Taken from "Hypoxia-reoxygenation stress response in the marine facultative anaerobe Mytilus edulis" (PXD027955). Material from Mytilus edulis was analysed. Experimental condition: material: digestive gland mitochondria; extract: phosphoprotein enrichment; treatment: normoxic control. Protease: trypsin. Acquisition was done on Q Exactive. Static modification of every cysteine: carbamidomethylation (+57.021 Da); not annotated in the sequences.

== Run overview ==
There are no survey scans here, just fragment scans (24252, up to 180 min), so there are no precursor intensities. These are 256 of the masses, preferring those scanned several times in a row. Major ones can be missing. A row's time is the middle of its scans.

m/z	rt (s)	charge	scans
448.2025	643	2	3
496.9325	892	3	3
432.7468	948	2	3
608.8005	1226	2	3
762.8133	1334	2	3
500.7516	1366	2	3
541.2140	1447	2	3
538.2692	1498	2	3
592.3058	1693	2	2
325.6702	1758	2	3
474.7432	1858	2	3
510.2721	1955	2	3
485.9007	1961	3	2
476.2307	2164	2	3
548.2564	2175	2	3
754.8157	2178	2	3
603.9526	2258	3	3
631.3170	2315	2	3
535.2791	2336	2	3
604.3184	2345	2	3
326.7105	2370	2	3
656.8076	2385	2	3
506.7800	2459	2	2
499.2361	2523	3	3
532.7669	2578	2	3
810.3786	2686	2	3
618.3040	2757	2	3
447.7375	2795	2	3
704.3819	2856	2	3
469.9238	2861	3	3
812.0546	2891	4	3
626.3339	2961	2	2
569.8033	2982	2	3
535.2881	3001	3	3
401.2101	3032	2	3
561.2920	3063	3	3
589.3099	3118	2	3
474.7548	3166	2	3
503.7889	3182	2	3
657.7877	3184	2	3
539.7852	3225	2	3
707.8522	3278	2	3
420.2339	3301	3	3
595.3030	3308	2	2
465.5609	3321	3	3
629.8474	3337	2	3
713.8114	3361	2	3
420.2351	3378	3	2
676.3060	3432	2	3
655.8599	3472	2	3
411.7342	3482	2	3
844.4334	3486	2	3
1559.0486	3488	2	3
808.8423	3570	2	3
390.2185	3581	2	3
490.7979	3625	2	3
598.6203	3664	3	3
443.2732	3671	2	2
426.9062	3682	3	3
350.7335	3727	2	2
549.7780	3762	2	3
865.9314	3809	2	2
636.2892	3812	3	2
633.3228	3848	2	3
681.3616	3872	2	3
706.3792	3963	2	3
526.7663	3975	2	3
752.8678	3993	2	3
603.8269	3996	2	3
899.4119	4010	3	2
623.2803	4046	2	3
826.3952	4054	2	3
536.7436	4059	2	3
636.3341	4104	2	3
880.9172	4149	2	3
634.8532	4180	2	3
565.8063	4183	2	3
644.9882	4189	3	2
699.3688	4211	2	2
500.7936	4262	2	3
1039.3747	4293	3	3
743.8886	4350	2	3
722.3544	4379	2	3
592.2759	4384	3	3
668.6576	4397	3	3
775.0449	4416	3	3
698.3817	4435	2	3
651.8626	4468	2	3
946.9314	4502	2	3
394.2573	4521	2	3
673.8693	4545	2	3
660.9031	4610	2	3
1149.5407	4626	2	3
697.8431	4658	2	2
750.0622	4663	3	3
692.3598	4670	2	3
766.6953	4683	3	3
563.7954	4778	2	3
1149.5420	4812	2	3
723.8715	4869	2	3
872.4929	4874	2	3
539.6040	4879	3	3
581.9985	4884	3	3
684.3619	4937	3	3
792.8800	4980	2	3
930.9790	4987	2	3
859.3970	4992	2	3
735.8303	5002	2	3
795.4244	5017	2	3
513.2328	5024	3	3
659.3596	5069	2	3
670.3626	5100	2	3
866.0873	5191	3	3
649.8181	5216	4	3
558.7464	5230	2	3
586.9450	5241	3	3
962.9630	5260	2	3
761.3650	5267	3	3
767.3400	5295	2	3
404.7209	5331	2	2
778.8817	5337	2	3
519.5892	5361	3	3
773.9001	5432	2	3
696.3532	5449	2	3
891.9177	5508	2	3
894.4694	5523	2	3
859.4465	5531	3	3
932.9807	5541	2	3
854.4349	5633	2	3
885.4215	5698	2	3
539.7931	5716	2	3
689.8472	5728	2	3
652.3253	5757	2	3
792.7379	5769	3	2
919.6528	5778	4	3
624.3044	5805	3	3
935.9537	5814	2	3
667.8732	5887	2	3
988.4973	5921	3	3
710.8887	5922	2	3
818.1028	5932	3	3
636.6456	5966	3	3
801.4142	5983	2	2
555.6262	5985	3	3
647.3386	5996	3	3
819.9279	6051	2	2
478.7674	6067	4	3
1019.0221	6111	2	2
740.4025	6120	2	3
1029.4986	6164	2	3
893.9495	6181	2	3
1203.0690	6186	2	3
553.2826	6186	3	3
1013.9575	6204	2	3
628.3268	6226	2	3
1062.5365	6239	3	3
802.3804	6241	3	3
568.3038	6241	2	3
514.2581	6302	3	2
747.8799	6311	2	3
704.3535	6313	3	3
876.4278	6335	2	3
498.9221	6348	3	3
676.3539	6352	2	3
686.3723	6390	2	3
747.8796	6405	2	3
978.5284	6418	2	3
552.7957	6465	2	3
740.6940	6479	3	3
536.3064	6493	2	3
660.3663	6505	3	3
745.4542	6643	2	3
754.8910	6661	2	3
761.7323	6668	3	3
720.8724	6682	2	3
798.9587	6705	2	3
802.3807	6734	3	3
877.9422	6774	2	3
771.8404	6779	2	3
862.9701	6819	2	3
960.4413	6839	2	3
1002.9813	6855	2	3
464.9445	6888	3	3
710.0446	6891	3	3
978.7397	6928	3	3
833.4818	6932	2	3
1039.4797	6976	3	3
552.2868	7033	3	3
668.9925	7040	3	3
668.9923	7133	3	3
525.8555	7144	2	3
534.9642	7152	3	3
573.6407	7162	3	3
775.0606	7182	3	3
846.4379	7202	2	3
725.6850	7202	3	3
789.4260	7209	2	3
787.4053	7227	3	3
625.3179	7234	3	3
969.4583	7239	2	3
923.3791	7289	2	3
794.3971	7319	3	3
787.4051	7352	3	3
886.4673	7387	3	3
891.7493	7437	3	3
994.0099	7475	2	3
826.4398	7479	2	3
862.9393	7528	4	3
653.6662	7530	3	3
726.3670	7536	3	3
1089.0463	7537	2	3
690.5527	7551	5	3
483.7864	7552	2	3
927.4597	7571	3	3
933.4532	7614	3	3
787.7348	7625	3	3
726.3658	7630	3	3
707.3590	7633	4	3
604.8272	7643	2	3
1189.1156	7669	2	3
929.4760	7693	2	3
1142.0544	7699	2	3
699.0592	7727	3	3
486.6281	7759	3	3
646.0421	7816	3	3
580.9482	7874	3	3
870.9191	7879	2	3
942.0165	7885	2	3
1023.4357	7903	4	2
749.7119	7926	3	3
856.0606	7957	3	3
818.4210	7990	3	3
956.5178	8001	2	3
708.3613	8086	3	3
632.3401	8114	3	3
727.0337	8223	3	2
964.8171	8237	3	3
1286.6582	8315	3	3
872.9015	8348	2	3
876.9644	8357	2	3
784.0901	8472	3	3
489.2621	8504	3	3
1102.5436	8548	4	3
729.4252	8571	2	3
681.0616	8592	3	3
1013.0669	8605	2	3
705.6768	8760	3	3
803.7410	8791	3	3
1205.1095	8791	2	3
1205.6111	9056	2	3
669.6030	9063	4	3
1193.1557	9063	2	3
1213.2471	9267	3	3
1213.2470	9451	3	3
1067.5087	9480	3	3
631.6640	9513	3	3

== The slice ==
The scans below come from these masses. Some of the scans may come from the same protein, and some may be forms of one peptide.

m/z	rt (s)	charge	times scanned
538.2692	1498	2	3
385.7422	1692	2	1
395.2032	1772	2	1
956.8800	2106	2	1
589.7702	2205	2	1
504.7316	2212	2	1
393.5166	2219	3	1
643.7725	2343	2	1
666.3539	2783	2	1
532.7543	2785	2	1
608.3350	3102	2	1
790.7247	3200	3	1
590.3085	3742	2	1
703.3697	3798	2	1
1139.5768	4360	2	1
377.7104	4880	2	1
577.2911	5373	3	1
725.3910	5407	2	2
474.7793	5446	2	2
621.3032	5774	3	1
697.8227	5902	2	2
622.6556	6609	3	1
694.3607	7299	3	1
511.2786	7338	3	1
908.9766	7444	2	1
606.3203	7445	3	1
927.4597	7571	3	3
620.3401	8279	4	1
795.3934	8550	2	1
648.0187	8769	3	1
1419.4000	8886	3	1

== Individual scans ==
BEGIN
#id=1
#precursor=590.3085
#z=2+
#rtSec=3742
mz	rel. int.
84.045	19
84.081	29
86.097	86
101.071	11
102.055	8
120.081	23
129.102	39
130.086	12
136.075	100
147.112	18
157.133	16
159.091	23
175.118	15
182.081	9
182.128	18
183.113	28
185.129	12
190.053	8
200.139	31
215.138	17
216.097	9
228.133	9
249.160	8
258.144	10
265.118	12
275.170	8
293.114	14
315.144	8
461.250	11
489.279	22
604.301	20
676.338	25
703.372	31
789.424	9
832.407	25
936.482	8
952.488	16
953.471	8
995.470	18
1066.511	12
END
Match: QVYISQWQK [fairly confident]
Protein: Sperm flagellar protein 2 (MEDL_24799, A0A8S3S1H1)
Assigned peaks: {"84.045": "Q-NH3 immonium", "84.081": "K-NH3 immonium", "86.097": "L/I immonium", "101.071": "a1", "129.102": "y1-H2O", "130.086": "y1-NH3", "136.075": "Y immonium", "147.112": "y1", "159.091": "W immonium", "200.139": "a2", "216.097": "internal-SQ", "228.133": "b2", "258.144": "y2-NH3", "275.170": "y2", "315.144": "internal-QW", "461.250": "y3", "676.338": "y5", "789.424": "y6", "952.488": "y7"}

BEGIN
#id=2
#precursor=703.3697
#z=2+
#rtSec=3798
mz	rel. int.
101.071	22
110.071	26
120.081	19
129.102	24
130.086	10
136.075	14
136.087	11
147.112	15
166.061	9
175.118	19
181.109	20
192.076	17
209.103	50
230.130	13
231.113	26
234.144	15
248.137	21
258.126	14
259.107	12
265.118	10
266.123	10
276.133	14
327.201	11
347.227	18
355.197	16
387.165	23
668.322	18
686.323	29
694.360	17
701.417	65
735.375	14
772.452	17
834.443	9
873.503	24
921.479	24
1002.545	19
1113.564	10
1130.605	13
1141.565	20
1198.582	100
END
Match: QFQETAPTGVLSK [confident]
Protein: Sperm flagellar protein 2 (MEDL_24799, A0A8S3S1H1)
Assigned peaks: {"101.071": "a1", "120.081": "F immonium", "129.102": "y1-H2O", "130.086": "y1-NH3", "147.112": "y1", "234.144": "y2", "248.137": "a2", "258.126": "b2-H2O", "259.107": "b2-NH3", "276.133": "b2", "347.227": "y3", "355.197": "internal-PTGV", "387.165": "b3-NH3", "694.360": "p-H2O^2+", "701.417": "y7", "772.452": "y8", "873.503": "y9", "1002.545": "y10", "1113.564": "y11-NH3", "1130.605": "y11"}

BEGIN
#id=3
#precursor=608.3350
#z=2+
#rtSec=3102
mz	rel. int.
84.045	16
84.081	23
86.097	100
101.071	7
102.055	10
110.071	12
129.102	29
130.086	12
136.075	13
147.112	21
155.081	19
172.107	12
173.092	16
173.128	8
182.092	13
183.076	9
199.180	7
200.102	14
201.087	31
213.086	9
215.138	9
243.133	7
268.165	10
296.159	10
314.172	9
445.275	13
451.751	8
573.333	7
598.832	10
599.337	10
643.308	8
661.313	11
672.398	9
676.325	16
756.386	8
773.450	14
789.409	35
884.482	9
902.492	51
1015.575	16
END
Match: Q(deam)AIETVQANIK [fairly confident]; QAIETVQANIK isolated at M+1 [doubtful]
Protein: ANPEP (MEDL_620, A0A8S3PQQ9)
Assigned peaks for the first candidate: {"84.045": "E-H2O immonium", "84.081": "K-NH3 immonium", "86.097": "L/I immonium", "101.071": "Q immonium", "102.055": "a1", "129.102": "y1-H2O", "130.086": "y1-NH3", "147.112": "y1", "172.107": "internal-QA-CO", "173.092": "a2", "183.076": "b2-H2O", "200.102": "internal-QA", "201.087": "b2", "215.138": "internal-IE-CO", "243.133": "internal-IE", "296.159": "b3-H2O", "314.172": "b3", "445.275": "y4", "451.751": "y8^2+", "573.333": "y5", "672.398": "y6", "773.450": "y7", "884.482": "y8-H2O", "902.492": "y8", "1015.575": "y9"}

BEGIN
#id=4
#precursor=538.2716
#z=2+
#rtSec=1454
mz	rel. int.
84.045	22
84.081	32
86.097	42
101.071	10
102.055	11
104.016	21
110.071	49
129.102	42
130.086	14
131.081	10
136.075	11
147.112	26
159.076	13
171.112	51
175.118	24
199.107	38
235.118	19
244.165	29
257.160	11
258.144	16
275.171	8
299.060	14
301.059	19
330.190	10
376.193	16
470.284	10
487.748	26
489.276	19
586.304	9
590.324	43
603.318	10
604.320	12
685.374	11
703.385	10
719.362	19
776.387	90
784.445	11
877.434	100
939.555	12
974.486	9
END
Match: TPTGETLSNR [confident]
Protein: Radial spoke head protein 9 homolog (MEDL_18230, A0A8S3RAK0)
Assigned peaks: {"84.045": "E-H2O immonium", "86.097": "L/I immonium", "102.055": "E immonium", "131.081": "internal-TG-CO", "159.076": "internal-TG", "171.112": "a2", "175.118": "y1", "199.107": "b2", "376.193": "y3", "487.748": "y9^2+", "489.276": "y4", "590.324": "y5", "719.362": "y6", "776.387": "y7", "877.434": "y8", "974.486": "y9"}

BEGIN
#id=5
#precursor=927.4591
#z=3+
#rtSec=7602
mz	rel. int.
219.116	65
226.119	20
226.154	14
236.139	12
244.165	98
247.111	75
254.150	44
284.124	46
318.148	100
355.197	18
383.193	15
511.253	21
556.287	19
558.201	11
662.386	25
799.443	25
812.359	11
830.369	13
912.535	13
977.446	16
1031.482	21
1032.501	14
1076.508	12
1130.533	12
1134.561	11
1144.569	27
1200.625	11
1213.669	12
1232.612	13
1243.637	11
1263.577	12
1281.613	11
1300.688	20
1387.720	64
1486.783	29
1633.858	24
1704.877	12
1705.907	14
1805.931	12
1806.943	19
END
Match: M(ox)VAPADVQM(ox)TAFVSSSDVLHSFALPK [confident]
Protein: Cytochrome c oxidase subunit 2 (COII, Q00227)
Assigned peaks: {"219.116": "a2", "226.154": "y2-H2O", "244.165": "y2", "247.111": "b2", "254.150": "b3-CH4SO", "284.124": "internal-PAD", "318.148": "b3", "383.193": "internal-PADV", "511.253": "internal-PADVQ", "662.386": "y6", "799.443": "y7", "912.535": "y8", "1032.501": "y19-NH3^2+", "1300.688": "y12", "1387.720": "y13", "1486.783": "y14", "1633.858": "y15", "1805.931": "y17", "1806.943": "y17 iso1"}

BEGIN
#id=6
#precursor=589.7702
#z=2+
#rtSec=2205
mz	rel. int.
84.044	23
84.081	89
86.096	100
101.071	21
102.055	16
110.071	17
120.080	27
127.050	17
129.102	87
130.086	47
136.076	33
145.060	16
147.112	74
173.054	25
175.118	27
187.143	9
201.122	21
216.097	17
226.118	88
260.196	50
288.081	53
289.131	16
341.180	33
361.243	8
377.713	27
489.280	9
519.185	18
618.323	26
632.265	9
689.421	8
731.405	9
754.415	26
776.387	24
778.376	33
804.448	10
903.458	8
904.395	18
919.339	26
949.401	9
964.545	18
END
Match: N(deam)GDICKDDLK [fairly confident]
Protein: BPHL (MEDL_25246, A0A8S3RQD6)
Assigned peaks: {"84.081": "K-NH3 immonium", "86.096": "L/I immonium", "129.102": "y1-H2O", "130.086": "y1-NH3", "145.060": "a2", "147.112": "y1", "173.054": "b2", "260.196": "y2", "288.081": "b3", "519.185": "internal-CKDD", "778.376": "y6", "919.339": "b8"}

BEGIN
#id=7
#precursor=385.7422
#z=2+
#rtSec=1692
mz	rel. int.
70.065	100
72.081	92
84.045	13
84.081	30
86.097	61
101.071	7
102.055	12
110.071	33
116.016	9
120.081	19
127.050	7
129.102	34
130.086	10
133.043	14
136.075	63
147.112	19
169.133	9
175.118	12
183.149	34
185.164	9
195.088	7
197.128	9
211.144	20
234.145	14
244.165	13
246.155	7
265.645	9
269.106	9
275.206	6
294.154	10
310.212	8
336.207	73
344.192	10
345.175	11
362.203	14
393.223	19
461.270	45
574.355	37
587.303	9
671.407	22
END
Match: VPLVQSK [confident]
Protein: Small ribosomal subunit protein uS4 (MEDL_34606, A0A8S3SK82)
Assigned peaks: {"70.065": "P immonium", "72.081": "V immonium", "84.045": "Q-NH3 immonium", "84.081": "K-NH3 immonium", "86.097": "L/I immonium", "101.071": "Q immonium", "129.102": "y1-H2O", "130.086": "y1-NH3", "147.112": "y1", "169.133": "a2", "183.149": "internal-PL-CO", "197.128": "b2", "211.144": "internal-PL", "234.145": "y2", "310.212": "b3", "336.207": "y6^2+", "344.192": "y3-H2O", "345.175": "y3-NH3", "362.203": "y3", "461.270": "y4", "574.355": "y5", "671.407": "y6"}

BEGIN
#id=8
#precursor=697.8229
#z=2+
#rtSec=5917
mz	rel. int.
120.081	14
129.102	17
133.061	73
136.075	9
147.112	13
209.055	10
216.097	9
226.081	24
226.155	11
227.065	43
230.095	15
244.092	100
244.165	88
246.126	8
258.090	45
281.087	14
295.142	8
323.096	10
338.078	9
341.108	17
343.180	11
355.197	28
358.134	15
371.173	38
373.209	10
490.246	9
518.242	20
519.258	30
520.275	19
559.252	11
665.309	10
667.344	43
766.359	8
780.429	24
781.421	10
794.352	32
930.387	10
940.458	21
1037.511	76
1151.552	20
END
Match: DQNPCIFFEPK [confident]
Protein: 3-methyl-2-oxobutanoate dehydrogenase (2-methylpropanoyl-transferring) (MEDL_32571, A0A8S3SDW7)
Assigned peaks: {"120.081": "F immonium", "129.102": "y1-H2O", "147.112": "y1", "216.097": "a2", "226.081": "b2-H2O", "226.155": "y2-H2O", "227.065": "b2-NH3", "230.095": "internal-PC-CO", "244.092": "b2", "244.165": "y2", "258.090": "internal-PC", "295.142": "internal-FF", "341.108": "b3-NH3", "355.197": "y3-H2O", "358.134": "b3", "371.173": "internal-PCI", "373.209": "y3", "518.242": "internal-PCIF", "519.258": "y8^2+", "520.275": "y4", "665.309": "internal-PCIFF", "667.344": "y5", "780.429": "y6", "794.352": "internal-PCIFFE", "940.458": "y7", "1037.511": "y8", "1151.552": "y9"}

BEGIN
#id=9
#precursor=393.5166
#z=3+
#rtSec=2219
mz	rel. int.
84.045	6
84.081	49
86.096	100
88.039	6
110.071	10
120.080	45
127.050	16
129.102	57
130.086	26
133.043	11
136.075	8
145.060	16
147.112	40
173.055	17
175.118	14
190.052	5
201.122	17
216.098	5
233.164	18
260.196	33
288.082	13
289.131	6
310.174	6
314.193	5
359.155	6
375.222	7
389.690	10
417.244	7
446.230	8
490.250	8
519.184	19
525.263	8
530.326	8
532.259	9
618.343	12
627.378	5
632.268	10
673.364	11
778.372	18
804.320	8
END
Same neutral mass as scan 6, at another charge and at about the same time. Shared peaks include scan 6's b2, b3, y1, y2 and y6.
Match: N(deam)GDICKDDLK [confident]
Protein: BPHL (MEDL_25246, A0A8S3RQD6)
Assigned peaks: {"84.081": "K-NH3 immonium", "86.096": "L/I immonium", "88.039": "a1", "129.102": "y1-H2O", "130.086": "y1-NH3", "133.043": "C(cam) immonium", "145.060": "a2", "147.112": "y1", "173.055": "b2", "260.196": "y2", "288.082": "b3", "289.131": "internal-CK", "359.155": "internal-KDD", "375.222": "y3", "389.690": "y6^2+", "446.230": "y7^2+", "490.250": "y4", "519.184": "internal-CKDD", "532.259": "y9^2+", "618.343": "y5", "778.372": "y6", "804.320": "b7"}

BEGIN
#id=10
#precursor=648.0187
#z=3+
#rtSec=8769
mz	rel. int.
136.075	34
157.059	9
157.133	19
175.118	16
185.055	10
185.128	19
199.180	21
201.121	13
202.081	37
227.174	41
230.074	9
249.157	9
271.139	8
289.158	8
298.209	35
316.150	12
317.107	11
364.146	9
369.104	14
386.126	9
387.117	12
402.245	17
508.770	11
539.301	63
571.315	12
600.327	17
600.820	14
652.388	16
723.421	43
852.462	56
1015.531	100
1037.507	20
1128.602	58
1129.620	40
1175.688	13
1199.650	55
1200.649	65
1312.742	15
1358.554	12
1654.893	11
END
Match: SNDSILLALYEAIHLNR [confident]
Protein: Armadillo-like helical domain-containing protein 3 (MEDL_52237, A0A8S3UBR2)
Assigned peaks: {"136.075": "Y immonium", "157.133": "internal-LA-CO", "175.118": "y1", "185.055": "b2-NH3", "185.128": "internal-LA", "199.180": "internal-IL-CO", "201.121": "internal-SI", "202.081": "b2", "227.174": "internal-IL", "230.074": "internal-ND", "289.158": "y2", "298.209": "internal-LLA", "316.150": "internal-DSI", "317.107": "b3", "364.146": "internal-YEA", "386.126": "b4-H2O", "387.117": "b4-NH3", "402.245": "y3", "539.301": "y4", "600.327": "y10^2+", "652.388": "y5", "723.421": "y6", "852.462": "y7", "1015.531": "y8", "1128.602": "y9", "1199.650": "y10", "1200.649": "y10 iso1", "1312.742": "y11"}

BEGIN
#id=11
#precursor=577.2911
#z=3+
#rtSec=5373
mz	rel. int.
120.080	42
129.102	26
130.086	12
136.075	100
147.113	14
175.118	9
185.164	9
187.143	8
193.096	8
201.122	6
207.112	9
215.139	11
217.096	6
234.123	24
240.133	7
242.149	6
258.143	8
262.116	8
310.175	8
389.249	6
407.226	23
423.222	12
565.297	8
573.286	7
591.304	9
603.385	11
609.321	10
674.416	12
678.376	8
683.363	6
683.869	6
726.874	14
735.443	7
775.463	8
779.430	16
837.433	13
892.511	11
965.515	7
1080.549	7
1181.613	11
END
Match: GGYSALTDKDLSVFEK [confident]
Protein: D-2-hydroxyglutarate dehydrogenase, mitochondrial (MEDL_62407, A0A8S3V789)
Assigned peaks: {"120.080": "F immonium", "129.102": "y1-H2O", "130.086": "y1-NH3", "136.075": "Y immonium", "147.113": "y1", "187.143": "internal-LT-CO", "201.122": "internal-LS", "215.139": "internal-LT", "258.143": "y2-H2O", "423.222": "y3", "591.304": "y10^2+", "609.321": "y5", "683.363": "y12^2+", "683.869": "y12^2+ iso1", "726.874": "y13^2+", "837.433": "y7", "965.515": "y8", "1080.549": "y9", "1181.613": "y10"}
Probably mixed in: NFLTLSAPYK, charge 2, m/z 577.32; its peaks: b2 262.116, y2 310.175, y3 407.226, y5 565.297, y6 678.376, y7 779.430, y8 892.511

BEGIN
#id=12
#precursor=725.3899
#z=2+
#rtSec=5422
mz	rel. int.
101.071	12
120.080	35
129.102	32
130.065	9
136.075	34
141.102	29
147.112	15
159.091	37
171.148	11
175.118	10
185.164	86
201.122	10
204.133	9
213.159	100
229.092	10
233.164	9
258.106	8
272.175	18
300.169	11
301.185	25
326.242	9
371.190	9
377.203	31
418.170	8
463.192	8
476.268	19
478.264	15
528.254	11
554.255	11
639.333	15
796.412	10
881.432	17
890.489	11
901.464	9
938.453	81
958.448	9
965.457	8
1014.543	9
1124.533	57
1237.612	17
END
Match: LVIWGGNAYVTEK [confident]
Protein: BPHL (MEDL_25246, A0A8S3RQD6)
Assigned peaks: {"129.102": "y1-H2O", "136.075": "Y immonium", "147.112": "y1", "159.091": "W immonium", "185.164": "a2", "201.122": "internal-VT", "213.159": "b2", "229.092": "internal-GGN", "272.175": "internal-IW-CO", "300.169": "internal-IW", "326.242": "b3", "377.203": "y3", "476.268": "y4", "554.255": "y10-NH3^2+", "639.333": "y5", "881.432": "y8", "938.453": "y9", "1124.533": "y10", "1237.612": "y11"}

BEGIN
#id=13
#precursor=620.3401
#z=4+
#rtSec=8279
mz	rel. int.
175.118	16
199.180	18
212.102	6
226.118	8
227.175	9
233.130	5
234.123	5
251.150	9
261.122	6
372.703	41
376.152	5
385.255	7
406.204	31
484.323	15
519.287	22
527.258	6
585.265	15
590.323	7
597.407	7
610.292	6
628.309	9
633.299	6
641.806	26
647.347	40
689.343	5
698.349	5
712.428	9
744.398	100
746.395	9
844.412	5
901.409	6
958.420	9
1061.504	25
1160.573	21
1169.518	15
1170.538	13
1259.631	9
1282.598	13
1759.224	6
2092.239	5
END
Match: LHFETTGDGPNIILLLPGALGSSR [confident]
Protein: BPHL (MEDL_25246, A0A8S3RQD6)
Assigned peaks: {"175.118": "y1", "199.180": "internal-II-CO", "212.102": "internal-PN", "226.118": "internal-PGA", "227.175": "internal-II", "251.150": "b2", "372.703": "y8^2+", "406.204": "y4", "519.287": "y5", "527.258": "b4", "585.265": "b11^2+", "590.323": "y6", "610.292": "b5-H2O", "628.309": "b5", "633.299": "b12-NH3^2+", "641.806": "b12^2+", "647.347": "y7", "689.343": "b13-H2O^2+", "698.349": "b13^2+", "712.428": "y14^2+", "744.398": "y8", "901.409": "b8", "958.420": "b9", "1169.518": "b11", "1282.598": "b12"}

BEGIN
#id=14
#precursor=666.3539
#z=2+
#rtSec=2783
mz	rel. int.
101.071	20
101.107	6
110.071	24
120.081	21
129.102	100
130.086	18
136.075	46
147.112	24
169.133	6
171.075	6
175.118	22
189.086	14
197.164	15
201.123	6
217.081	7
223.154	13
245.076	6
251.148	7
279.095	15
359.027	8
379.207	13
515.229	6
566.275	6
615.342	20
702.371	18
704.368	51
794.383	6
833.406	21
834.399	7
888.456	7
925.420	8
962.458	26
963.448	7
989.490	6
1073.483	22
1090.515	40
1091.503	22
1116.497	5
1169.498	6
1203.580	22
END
Match: KIQEEPVEGFR [confident]
Protein: UBE2R (MEDL_13984, A0A8S3QU54)
Assigned peaks: {"101.071": "Q immonium", "101.107": "a1", "120.081": "F immonium", "175.118": "y1", "379.207": "y3", "704.368": "y6", "833.406": "y7", "962.458": "y8", "1073.483": "y9-NH3", "1090.515": "y9", "1203.580": "y10"}
Probably mixed in: YDEMVECMKK, charge 2, m/z 666.78; its peaks: y1 147.112, b2 279.095, y4 566.275, y6 794.383, y7 925.420, y9 1169.498

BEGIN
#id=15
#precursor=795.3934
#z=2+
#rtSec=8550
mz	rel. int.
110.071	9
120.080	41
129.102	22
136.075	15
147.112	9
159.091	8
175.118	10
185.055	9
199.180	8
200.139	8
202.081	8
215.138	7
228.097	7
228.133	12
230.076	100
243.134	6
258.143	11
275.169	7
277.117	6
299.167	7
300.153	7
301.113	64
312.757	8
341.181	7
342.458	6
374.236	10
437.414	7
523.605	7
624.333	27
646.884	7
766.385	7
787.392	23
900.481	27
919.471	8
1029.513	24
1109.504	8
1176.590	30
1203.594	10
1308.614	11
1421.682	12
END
Match: DNALFELYSYVQK [confident]
Protein: PLXNA (MEDL_5038, A0A8S3Q238)
Assigned peaks: {"120.080": "F immonium", "129.102": "y1-H2O", "136.075": "Y immonium", "147.112": "y1", "200.139": "internal-VQ-CO", "202.081": "a2", "215.138": "internal-EL-CO", "228.133": "internal-VQ", "230.076": "b2", "243.134": "internal-EL", "258.143": "y2-NH3", "275.169": "y2", "277.117": "internal-FE", "301.113": "b3", "374.236": "y3", "624.333": "y5", "787.392": "y6", "900.481": "y7", "1029.513": "y8", "1176.590": "y9"}

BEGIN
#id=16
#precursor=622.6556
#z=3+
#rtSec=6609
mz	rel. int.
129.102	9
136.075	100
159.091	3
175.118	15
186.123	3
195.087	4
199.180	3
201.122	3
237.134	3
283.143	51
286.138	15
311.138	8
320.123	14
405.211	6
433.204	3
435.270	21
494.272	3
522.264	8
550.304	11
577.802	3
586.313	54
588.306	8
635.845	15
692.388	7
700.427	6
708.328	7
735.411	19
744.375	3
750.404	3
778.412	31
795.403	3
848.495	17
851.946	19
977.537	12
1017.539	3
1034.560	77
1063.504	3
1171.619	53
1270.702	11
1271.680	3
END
Match: YFGDIVHGELGKDLFR [confident]
Protein: Cytochrome c oxidase subunit 2 (COII, Q00227)
Assigned peaks: {"136.075": "Y immonium", "175.118": "y1", "186.123": "internal-GK", "195.087": "internal-HG", "237.134": "internal-VH", "283.143": "a2", "286.138": "internal-GDI", "311.138": "b2", "320.123": "internal-FGD", "433.204": "internal-FGDI", "435.270": "y3", "577.802": "y10-NH3^2+", "586.313": "y10^2+", "635.845": "y11^2+", "692.388": "y12^2+", "735.411": "y6", "778.412": "y14^2+", "848.495": "y7", "851.946": "y15^2+", "977.537": "y8", "1017.539": "y9-NH3", "1034.560": "y9", "1171.619": "y10"}

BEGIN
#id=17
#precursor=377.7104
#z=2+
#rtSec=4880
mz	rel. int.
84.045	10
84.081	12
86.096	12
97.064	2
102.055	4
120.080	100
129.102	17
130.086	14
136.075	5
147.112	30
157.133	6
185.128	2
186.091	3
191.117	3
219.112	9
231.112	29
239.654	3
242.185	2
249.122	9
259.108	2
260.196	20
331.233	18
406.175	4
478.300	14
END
Match: no peptide assigned

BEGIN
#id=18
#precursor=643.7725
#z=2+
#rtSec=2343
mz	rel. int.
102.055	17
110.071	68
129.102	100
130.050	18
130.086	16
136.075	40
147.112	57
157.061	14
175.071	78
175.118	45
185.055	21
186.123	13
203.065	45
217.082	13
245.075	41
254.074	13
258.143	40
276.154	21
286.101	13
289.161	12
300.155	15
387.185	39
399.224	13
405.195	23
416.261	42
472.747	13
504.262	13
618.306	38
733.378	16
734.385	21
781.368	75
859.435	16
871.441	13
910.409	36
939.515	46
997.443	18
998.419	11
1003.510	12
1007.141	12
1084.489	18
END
Match: DSSSEYNVEEK [confident]
Protein: Target of rapamycin complex 2 subunit MAPKAP1 (MEDL_16778, A0A8S3QYK3)
Assigned peaks: {"102.055": "E immonium", "129.102": "y1-H2O", "130.086": "y1-NH3", "136.075": "Y immonium", "147.112": "y1", "175.071": "a2", "185.055": "b2-H2O", "203.065": "b2", "217.082": "internal-SE", "258.143": "y2-H2O", "276.154": "y2", "387.185": "y3-H2O", "405.195": "y3", "504.262": "y4", "618.306": "y5", "781.368": "y6", "910.409": "y7", "997.443": "y8"}

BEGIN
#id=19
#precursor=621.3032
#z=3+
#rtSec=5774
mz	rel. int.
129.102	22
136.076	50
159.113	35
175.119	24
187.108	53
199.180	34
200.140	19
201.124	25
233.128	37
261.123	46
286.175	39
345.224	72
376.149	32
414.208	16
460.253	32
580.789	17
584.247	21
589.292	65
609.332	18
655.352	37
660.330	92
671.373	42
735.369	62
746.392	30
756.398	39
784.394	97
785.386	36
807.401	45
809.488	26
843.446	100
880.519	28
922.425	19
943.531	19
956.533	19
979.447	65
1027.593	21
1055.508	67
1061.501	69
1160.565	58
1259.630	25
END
Match: AADRLQEVGDFAEDIGR [confident]
Protein: Receptor expression-enhancing protein (MEDL_48386, A0A8S3TWG9)
Assigned peaks: {"175.119": "y1", "345.224": "y3", "414.208": "b4", "460.253": "y4", "589.292": "y5", "655.352": "b6", "660.330": "y6", "756.398": "a7", "784.394": "b7", "807.401": "y7", "922.425": "y8", "979.447": "y9", "1055.508": "b10"}

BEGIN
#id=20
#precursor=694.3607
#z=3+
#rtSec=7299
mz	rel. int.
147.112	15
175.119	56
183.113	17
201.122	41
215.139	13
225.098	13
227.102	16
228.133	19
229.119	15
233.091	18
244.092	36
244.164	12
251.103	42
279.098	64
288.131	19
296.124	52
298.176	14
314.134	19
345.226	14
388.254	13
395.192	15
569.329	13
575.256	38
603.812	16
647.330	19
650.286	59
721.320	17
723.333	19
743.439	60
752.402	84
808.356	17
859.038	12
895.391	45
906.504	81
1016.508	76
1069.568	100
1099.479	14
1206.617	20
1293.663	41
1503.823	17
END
Match: YDVSIPLSHYYGLVEAVR [confident]
Protein: D-2-hydroxyglutarate dehydrogenase, mitochondrial (MEDL_62407, A0A8S3V789)
Assigned peaks: {"175.119": "y1", "183.113": "internal-SI-H2O", "201.122": "internal-SI", "225.098": "internal-SH", "229.119": "internal-VE", "251.103": "a2", "279.098": "b2", "298.176": "internal-SIP", "345.226": "y3", "603.812": "y10^2+", "647.330": "y11^2+", "743.439": "y7", "752.402": "y13^2+", "906.504": "y8", "1069.568": "y9", "1206.617": "y10", "1293.663": "y11", "1503.823": "y13"}

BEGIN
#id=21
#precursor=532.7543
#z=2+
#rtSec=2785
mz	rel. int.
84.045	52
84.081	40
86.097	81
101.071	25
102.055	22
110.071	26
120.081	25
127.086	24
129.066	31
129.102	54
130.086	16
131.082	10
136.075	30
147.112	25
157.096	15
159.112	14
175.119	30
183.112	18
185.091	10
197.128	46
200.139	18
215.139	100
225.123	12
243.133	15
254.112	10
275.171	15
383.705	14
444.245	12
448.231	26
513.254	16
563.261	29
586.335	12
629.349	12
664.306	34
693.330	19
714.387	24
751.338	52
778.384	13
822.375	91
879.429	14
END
Match: EIASTDCLR [confident]
Protein: Transmembrane protein 135 N-terminal domain-containing protein (MEDL_44303, A0A8S3TDJ6)
Assigned peaks: {"84.045": "E-H2O immonium", "86.097": "L/I immonium", "102.055": "a1", "175.119": "y1", "215.139": "a2", "225.123": "b2-H2O", "243.133": "b2", "448.231": "y3", "563.261": "y4", "664.306": "y5", "751.338": "y6", "822.375": "y7"}

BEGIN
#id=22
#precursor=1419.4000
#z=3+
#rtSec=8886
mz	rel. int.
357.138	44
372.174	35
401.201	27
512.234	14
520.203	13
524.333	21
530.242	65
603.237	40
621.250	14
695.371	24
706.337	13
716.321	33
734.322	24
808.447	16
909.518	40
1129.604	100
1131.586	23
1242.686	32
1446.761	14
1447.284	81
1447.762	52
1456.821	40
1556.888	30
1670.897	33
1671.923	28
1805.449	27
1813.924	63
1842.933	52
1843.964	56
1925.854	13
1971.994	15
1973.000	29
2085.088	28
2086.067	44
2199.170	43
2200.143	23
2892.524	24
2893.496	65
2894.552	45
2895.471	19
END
Match: SAIEEVPSGDYTIPLGQAEVLLEGDDVTLIGYGTQVHVLR isolated at M+2 [fairly confident]
Protein: 3-methyl-2-oxobutanoate dehydrogenase (2-methylpropanoyl-transferring) (MEDL_32571, A0A8S3SDW7)
Assigned peaks: {"357.138": "internal-PSGD", "372.174": "internal-IEE", "401.201": "b4", "512.234": "b5-H2O", "520.203": "internal-PSGDY", "524.333": "y4", "530.242": "b5", "621.250": "internal-PSGDYT", "909.518": "y8", "1129.604": "y10", "1242.686": "y11", "1446.761": "y27^2+", "1456.821": "y13", "1670.897": "y15", "1971.994": "y18", "1973.000": "y18 iso1", "2085.088": "y19", "2892.524": "y27"}

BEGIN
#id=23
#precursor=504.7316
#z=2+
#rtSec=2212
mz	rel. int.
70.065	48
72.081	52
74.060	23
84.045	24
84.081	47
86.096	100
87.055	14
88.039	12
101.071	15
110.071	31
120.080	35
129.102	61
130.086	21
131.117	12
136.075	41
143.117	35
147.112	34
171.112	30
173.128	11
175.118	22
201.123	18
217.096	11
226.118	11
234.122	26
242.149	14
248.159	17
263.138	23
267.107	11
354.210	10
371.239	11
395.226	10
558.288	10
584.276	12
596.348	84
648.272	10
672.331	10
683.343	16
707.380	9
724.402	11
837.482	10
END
Match: M(ox)STNYFTK isolated at M+1 [fairly confident]
Protein: PLXNA (MEDL_5038, A0A8S3Q238)
Assigned peaks: {"74.060": "T immonium", "84.081": "K-NH3 immonium", "87.055": "N immonium", "120.080": "F immonium", "129.102": "y1-H2O", "130.086": "y1-NH3", "136.075": "Y immonium", "147.112": "y1", "248.159": "y2", "395.226": "y3", "558.288": "y4", "672.331": "y5"}

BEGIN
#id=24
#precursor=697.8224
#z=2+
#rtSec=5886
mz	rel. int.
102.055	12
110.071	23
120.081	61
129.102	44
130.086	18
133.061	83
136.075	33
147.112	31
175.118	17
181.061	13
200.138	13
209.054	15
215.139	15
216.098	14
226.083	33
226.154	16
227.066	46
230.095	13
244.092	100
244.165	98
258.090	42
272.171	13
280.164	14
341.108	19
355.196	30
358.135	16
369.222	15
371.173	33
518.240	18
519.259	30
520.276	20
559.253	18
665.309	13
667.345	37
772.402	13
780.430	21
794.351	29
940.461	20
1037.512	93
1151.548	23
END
Same precursor as scan 8. Recurring here: scan 8's y2, y4, y5, y6, y7, y8, y8^2+ and y9.
Match: DQNPCIFFEPK [confident]
Protein: 3-methyl-2-oxobutanoate dehydrogenase (2-methylpropanoyl-transferring) (MEDL_32571, A0A8S3SDW7)
Assigned peaks: {"102.055": "E immonium", "120.081": "F immonium", "129.102": "y1-H2O", "130.086": "y1-NH3", "147.112": "y1", "216.098": "a2", "226.083": "b2-H2O", "226.154": "y2-H2O", "227.066": "b2-NH3", "230.095": "internal-PC-CO", "244.092": "b2", "244.165": "y2", "258.090": "internal-PC", "341.108": "b3-NH3", "355.196": "y3-H2O", "358.135": "b3", "371.173": "internal-PCI", "518.240": "internal-PCIF", "519.259": "y8^2+", "520.276": "y4", "665.309": "internal-PCIFF", "667.345": "y5", "780.430": "y6", "794.351": "internal-PCIFFE", "940.461": "y7", "1037.512": "y8", "1151.548": "y9"}

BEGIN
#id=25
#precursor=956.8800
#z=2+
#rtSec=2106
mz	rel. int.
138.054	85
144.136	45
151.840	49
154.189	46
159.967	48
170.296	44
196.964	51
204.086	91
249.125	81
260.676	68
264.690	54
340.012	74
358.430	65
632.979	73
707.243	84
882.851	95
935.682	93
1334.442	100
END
Match: FSSNCFGGDSDCEGFVK [doubtful]
Protein: WFDC3 (MEDL_9604, A0A8S3QLQ0), if the peptide is right
Assigned peaks: {"1334.442": "b12"}

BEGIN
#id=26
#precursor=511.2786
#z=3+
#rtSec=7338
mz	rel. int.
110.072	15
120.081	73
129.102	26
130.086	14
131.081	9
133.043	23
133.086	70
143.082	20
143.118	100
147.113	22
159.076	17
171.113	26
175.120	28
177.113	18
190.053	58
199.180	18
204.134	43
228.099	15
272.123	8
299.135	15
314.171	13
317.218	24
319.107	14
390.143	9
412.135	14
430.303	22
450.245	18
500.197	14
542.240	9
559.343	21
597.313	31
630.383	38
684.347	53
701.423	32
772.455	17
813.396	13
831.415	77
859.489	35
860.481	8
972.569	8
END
Match: GITGCALSAAAELLGK [confident]
Protein: TST (MEDL_46902, A0A8S3TKD5)
Assigned peaks: {"129.102": "y1-H2O", "130.086": "y1-NH3", "131.081": "internal-TG-CO", "133.043": "C(cam) immonium", "143.082": "internal-AA", "143.118": "a2", "147.113": "y1", "159.076": "internal-TG", "171.113": "b2", "204.134": "y2", "272.123": "internal-AAE", "314.171": "internal-AEL", "317.218": "y3", "319.107": "internal-TGC", "390.143": "internal-TGCA", "430.303": "y4", "542.240": "b6-H2O", "559.343": "y5", "630.383": "y6", "701.423": "y7", "772.455": "y8", "813.396": "b9-H2O", "859.489": "y9", "972.569": "y10"}

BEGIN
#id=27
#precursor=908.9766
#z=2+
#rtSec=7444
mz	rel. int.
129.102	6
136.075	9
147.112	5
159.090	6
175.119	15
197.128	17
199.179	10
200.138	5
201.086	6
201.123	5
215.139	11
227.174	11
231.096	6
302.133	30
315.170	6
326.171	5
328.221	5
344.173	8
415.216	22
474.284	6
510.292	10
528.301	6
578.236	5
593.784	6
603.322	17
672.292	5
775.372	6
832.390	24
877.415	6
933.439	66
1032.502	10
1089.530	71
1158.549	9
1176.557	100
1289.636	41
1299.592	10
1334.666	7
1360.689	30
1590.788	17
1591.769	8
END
Match: ILTEALSGVTGGDELWR [confident]
Protein: endothelin-converting enzyme 1 (MEDL_24137, A0A8S3RYZ5)
Assigned peaks: {"159.090": "W immonium", "175.119": "y1", "197.128": "internal-LT-H2O", "199.179": "a2", "201.086": "internal-EA", "201.123": "internal-LS", "215.139": "internal-LT", "227.174": "b2", "231.096": "internal-TE", "302.133": "internal-TEA", "328.221": "b3", "344.173": "y2-NH3", "415.216": "internal-LTEA", "474.284": "y3", "510.292": "b5-H2O", "528.301": "b5", "603.322": "y4", "775.372": "y6", "832.390": "y7", "933.439": "y8", "1032.502": "y9", "1089.530": "y10", "1158.549": "y11-H2O", "1176.557": "y11", "1289.636": "y12", "1360.689": "y13", "1590.788": "y15"}

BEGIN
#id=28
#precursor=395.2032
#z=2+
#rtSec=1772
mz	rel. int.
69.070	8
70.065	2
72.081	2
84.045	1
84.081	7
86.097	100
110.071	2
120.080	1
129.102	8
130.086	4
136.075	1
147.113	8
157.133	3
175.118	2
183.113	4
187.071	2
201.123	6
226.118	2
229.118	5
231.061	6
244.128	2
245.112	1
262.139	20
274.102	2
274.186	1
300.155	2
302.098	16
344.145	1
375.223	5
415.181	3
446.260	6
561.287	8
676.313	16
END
Match: IDDAIDK [confident]
Protein: Receptor expression-enhancing protein (MEDL_48386, A0A8S3TWG9)
Assigned peaks: {"84.081": "K-NH3 immonium", "86.097": "L/I immonium", "129.102": "y1-H2O", "130.086": "y1-NH3", "147.113": "y1", "187.071": "internal-DA", "201.123": "a2", "229.118": "b2", "231.061": "internal-DD", "244.128": "y2-H2O", "245.112": "y2-NH3", "262.139": "y2", "300.155": "internal-DAI", "302.098": "internal-DDA", "344.145": "b3", "375.223": "y3", "415.181": "b4", "446.260": "y4", "561.287": "y5", "676.313": "y6"}

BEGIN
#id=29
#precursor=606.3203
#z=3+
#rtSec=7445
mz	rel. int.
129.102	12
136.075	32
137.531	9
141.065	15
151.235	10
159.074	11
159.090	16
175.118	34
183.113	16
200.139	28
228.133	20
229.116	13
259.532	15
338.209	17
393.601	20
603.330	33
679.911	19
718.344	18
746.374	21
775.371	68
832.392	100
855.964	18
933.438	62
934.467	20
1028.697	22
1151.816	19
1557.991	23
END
The same neutral mass as scan 27, at another charge and at about the same time. The peaks in common include scan 27's y1, y6, y7 and y8.
Match: ILTEALSGVTGGDELWR [fairly confident]
Protein: endothelin-converting enzyme 1 (MEDL_24137, A0A8S3RYZ5)
Assigned peaks: {"141.065": "internal-TG-H2O", "159.074": "internal-TG", "159.090": "W immonium", "175.118": "y1", "718.344": "y5", "775.371": "y6", "832.392": "y7", "933.438": "y8"}

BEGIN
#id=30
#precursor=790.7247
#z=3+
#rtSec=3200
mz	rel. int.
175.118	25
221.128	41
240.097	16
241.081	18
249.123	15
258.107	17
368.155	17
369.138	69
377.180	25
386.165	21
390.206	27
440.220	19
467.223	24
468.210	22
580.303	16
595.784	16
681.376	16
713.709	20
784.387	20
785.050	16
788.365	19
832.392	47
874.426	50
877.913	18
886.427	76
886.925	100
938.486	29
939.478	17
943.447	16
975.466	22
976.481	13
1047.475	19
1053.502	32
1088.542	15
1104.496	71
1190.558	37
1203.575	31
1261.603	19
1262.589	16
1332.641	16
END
Match: QEQVIPVADQAHDQEQIQHR isolated at M+1 [confident]
Protein: Sperm flagellar protein 2 (MEDL_24799, A0A8S3S1H1)
Assigned peaks: {"175.118": "y1", "240.097": "b2-H2O", "241.081": "b2-NH3", "258.107": "b2", "368.155": "b3-H2O", "369.138": "b3-NH3", "386.165": "b3", "467.223": "b4-H2O", "468.210": "b4-NH3", "580.303": "b5-H2O", "595.784": "y9^2+", "681.376": "y5", "784.387": "p-H2O^3+", "788.365": "y13^2+", "877.913": "y15-NH3^2+", "886.427": "y15^2+", "886.925": "y15^2+ iso1", "938.486": "y7", "1053.502": "y8", "1190.558": "y9", "1261.603": "y10"}

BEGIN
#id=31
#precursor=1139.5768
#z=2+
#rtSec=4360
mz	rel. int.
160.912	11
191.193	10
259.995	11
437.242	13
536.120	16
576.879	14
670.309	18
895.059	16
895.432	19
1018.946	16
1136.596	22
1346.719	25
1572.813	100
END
Match: TSNVTTTPEPIIQSGTTSDISK isolated at M+1 [tentative]
Protein: SPNS (MEDL_53149, A0A8S3UBD7), if the peptide is right
Assigned peaks: {"437.242": "internal-PEPI", "895.432": "y9", "1136.596": "y11", "1346.719": "y13", "1572.813": "y15"}

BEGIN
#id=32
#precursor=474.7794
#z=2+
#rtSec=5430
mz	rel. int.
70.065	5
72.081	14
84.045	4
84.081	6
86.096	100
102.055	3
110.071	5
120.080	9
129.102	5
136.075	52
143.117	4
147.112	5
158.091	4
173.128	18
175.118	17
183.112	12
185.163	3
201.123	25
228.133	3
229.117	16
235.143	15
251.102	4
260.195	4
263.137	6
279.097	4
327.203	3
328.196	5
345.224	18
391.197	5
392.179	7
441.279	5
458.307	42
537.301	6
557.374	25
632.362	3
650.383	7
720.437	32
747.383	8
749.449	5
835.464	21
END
Match: LDYVLGLR [confident]
Protein: Small ribosomal subunit protein uS4 (MEDL_34606, A0A8S3SK82)
Assigned peaks: {"72.081": "V immonium", "86.096": "L/I immonium", "136.075": "Y immonium", "158.091": "y1-NH3", "175.118": "y1", "201.123": "a2", "229.117": "b2", "235.143": "internal-YV-CO", "251.102": "internal-DY-CO", "263.137": "internal-YV", "279.097": "internal-DY", "328.196": "y3-NH3", "345.224": "y3", "392.179": "b3", "441.279": "y4-NH3", "458.307": "y4", "557.374": "y5", "720.437": "y6", "835.464": "y7"}

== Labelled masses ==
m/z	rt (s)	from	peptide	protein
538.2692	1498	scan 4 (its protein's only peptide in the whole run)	TPTGETLSNR	Radial spoke head protein 9 homolog (A0A8S3RAK0) (rests on one peptide)
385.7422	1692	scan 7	VPLVQSK	Small ribosomal subunit protein uS4 (A0A8S3SK82)
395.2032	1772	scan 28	IDDAIDK	Receptor expression-enhancing protein (A0A8S3TWG9)
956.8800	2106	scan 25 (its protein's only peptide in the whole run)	FSSNCFGGDSDCEGFVK (only a guess)	WFDC3 (A0A8S3QLQ0), if the peptide is right (rests on one peptide)
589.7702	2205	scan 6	N(deam)GDICKDDLK	BPHL (A0A8S3RQD6)
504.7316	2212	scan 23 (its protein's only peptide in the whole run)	M(ox)STNYFTK isolated at M+1	PLXNA (A0A8S3Q238) (rests on one peptide)
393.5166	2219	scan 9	N(deam)GDICKDDLK	BPHL (A0A8S3RQD6)
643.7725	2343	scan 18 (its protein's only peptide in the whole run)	DSSSEYNVEEK	Target of rapamycin complex 2 subunit MAPKAP1 (A0A8S3QYK3) (rests on one peptide)
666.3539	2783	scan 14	KIQEEPVEGFR	UBE2R (A0A8S3QU54)
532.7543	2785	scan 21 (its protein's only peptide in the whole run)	EIASTDCLR	Transmembrane protein 135 N-terminal domain-containing protein (A0A8S3TDJ6) (rests on one peptide)
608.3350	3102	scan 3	Q(deam)AIETVQANIK	ANPEP (A0A8S3PQQ9)
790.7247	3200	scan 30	QEQVIPVADQAHDQEQIQHR isolated at M+1	Sperm flagellar protein 2 (A0A8S3S1H1)
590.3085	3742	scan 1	QVYISQWQK	Sperm flagellar protein 2 (A0A8S3S1H1)
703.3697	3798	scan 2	QFQETAPTGVLSK	Sperm flagellar protein 2 (A0A8S3S1H1)
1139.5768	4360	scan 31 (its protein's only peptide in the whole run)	TSNVTTTPEPIIQSGTTSDISK isolated at M+1 (uncertain)	SPNS (A0A8S3UBD7), if the peptide is right (rests on one peptide)
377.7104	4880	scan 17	no label	-
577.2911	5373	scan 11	GGYSALTDKDLSVFEK	D-2-hydroxyglutarate dehydrogenase, mitochondrial (A0A8S3V789)
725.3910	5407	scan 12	LVIWGGNAYVTEK	BPHL (A0A8S3RQD6)
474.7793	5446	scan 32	LDYVLGLR	Small ribosomal subunit protein uS4 (A0A8S3SK82)
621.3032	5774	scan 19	AADRLQEVGDFAEDIGR	Receptor expression-enhancing protein (A0A8S3TWG9)
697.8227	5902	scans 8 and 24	DQNPCIFFEPK	3-methyl-2-oxobutanoate dehydrogenase (2-methylpropanoyl-transferring) (A0A8S3SDW7)
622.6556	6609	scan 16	YFGDIVHGELGKDLFR	COII
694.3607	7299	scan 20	YDVSIPLSHYYGLVEAVR	D-2-hydroxyglutarate dehydrogenase, mitochondrial (A0A8S3V789)
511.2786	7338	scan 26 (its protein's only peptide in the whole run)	GITGCALSAAAELLGK	TST (A0A8S3TKD5) (rests on one peptide)
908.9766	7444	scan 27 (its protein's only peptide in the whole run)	ILTEALSGVTGGDELWR	endothelin-converting enzyme 1 (A0A8S3RYZ5) (rests on one peptide)
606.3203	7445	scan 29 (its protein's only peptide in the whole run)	ILTEALSGVTGGDELWR	endothelin-converting enzyme 1 (A0A8S3RYZ5) (rests on one peptide)
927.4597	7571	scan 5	M(ox)VAPADVQM(ox)TAFVSSSDVLHSFALPK	COII
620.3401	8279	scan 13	LHFETTGDGPNIILLLPGALGSSR	BPHL (A0A8S3RQD6)
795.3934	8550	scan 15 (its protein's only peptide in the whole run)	DNALFELYSYVQK	PLXNA (A0A8S3Q238) (rests on one peptide)
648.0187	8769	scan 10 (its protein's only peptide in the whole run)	SNDSILLALYEAIHLNR	Armadillo-like helical domain-containing protein 3 (A0A8S3UBR2) (rests on one peptide)
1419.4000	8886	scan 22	SAIEEVPSGDYTIPLGQAEVLLEGDDVTLIGYGTQVHVLR isolated at M+2	3-methyl-2-oxobutanoate dehydrogenase (2-methylpropanoyl-transferring) (A0A8S3SDW7)

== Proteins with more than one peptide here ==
- Scans 1, 2 and 30: 3 peptides of Sperm flagellar protein 2 (MEDL_24799, A0A8S3S1H1). These scans cover residues 822-841, 1090-1098 and 1557-1569 of its 1870 residues.
- Scans 5 and 16: 2 peptides of Cytochrome c oxidase subunit 2 (COII, Q00227). These scans cover residues 8-23 and 157-182 of its 242 residues.
- Scans 6, 9, 12 and 13: 3 peptides of BPHL (MEDL_25246, A0A8S3RQD6). These scans cover residues 77-100, 185-197 and 247-256 of its 319 residues.
- Scans 7 and 32: 2 peptides of Small ribosomal subunit protein uS4 (MEDL_34606, A0A8S3SK82). These scans cover residues 4-10 and 93-100 of its 190 residues.
- Scans 8, 22 and 24: 2 peptides of 3-methyl-2-oxobutanoate dehydrogenase (2-methylpropanoyl-transferring) (MEDL_32571, A0A8S3SDW7). These scans cover residues 186-196 and 201-240 of its 348 residues.
- Scans 11 and 20: 2 peptides of D-2-hydroxyglutarate dehydrogenase, mitochondrial (MEDL_62407, A0A8S3V789). These scans cover residues 47-62 and 393-410 of its 513 residues.
- Scans 15 and 23: 2 peptides of PLXNA (MEDL_5038, A0A8S3Q238). These scans cover residues 450-470 of its 512 residues.
- Scans 19 and 28: 2 peptides of Receptor expression-enhancing protein (MEDL_48386, A0A8S3TWG9). These scans cover residues 159-182 of its 200 residues.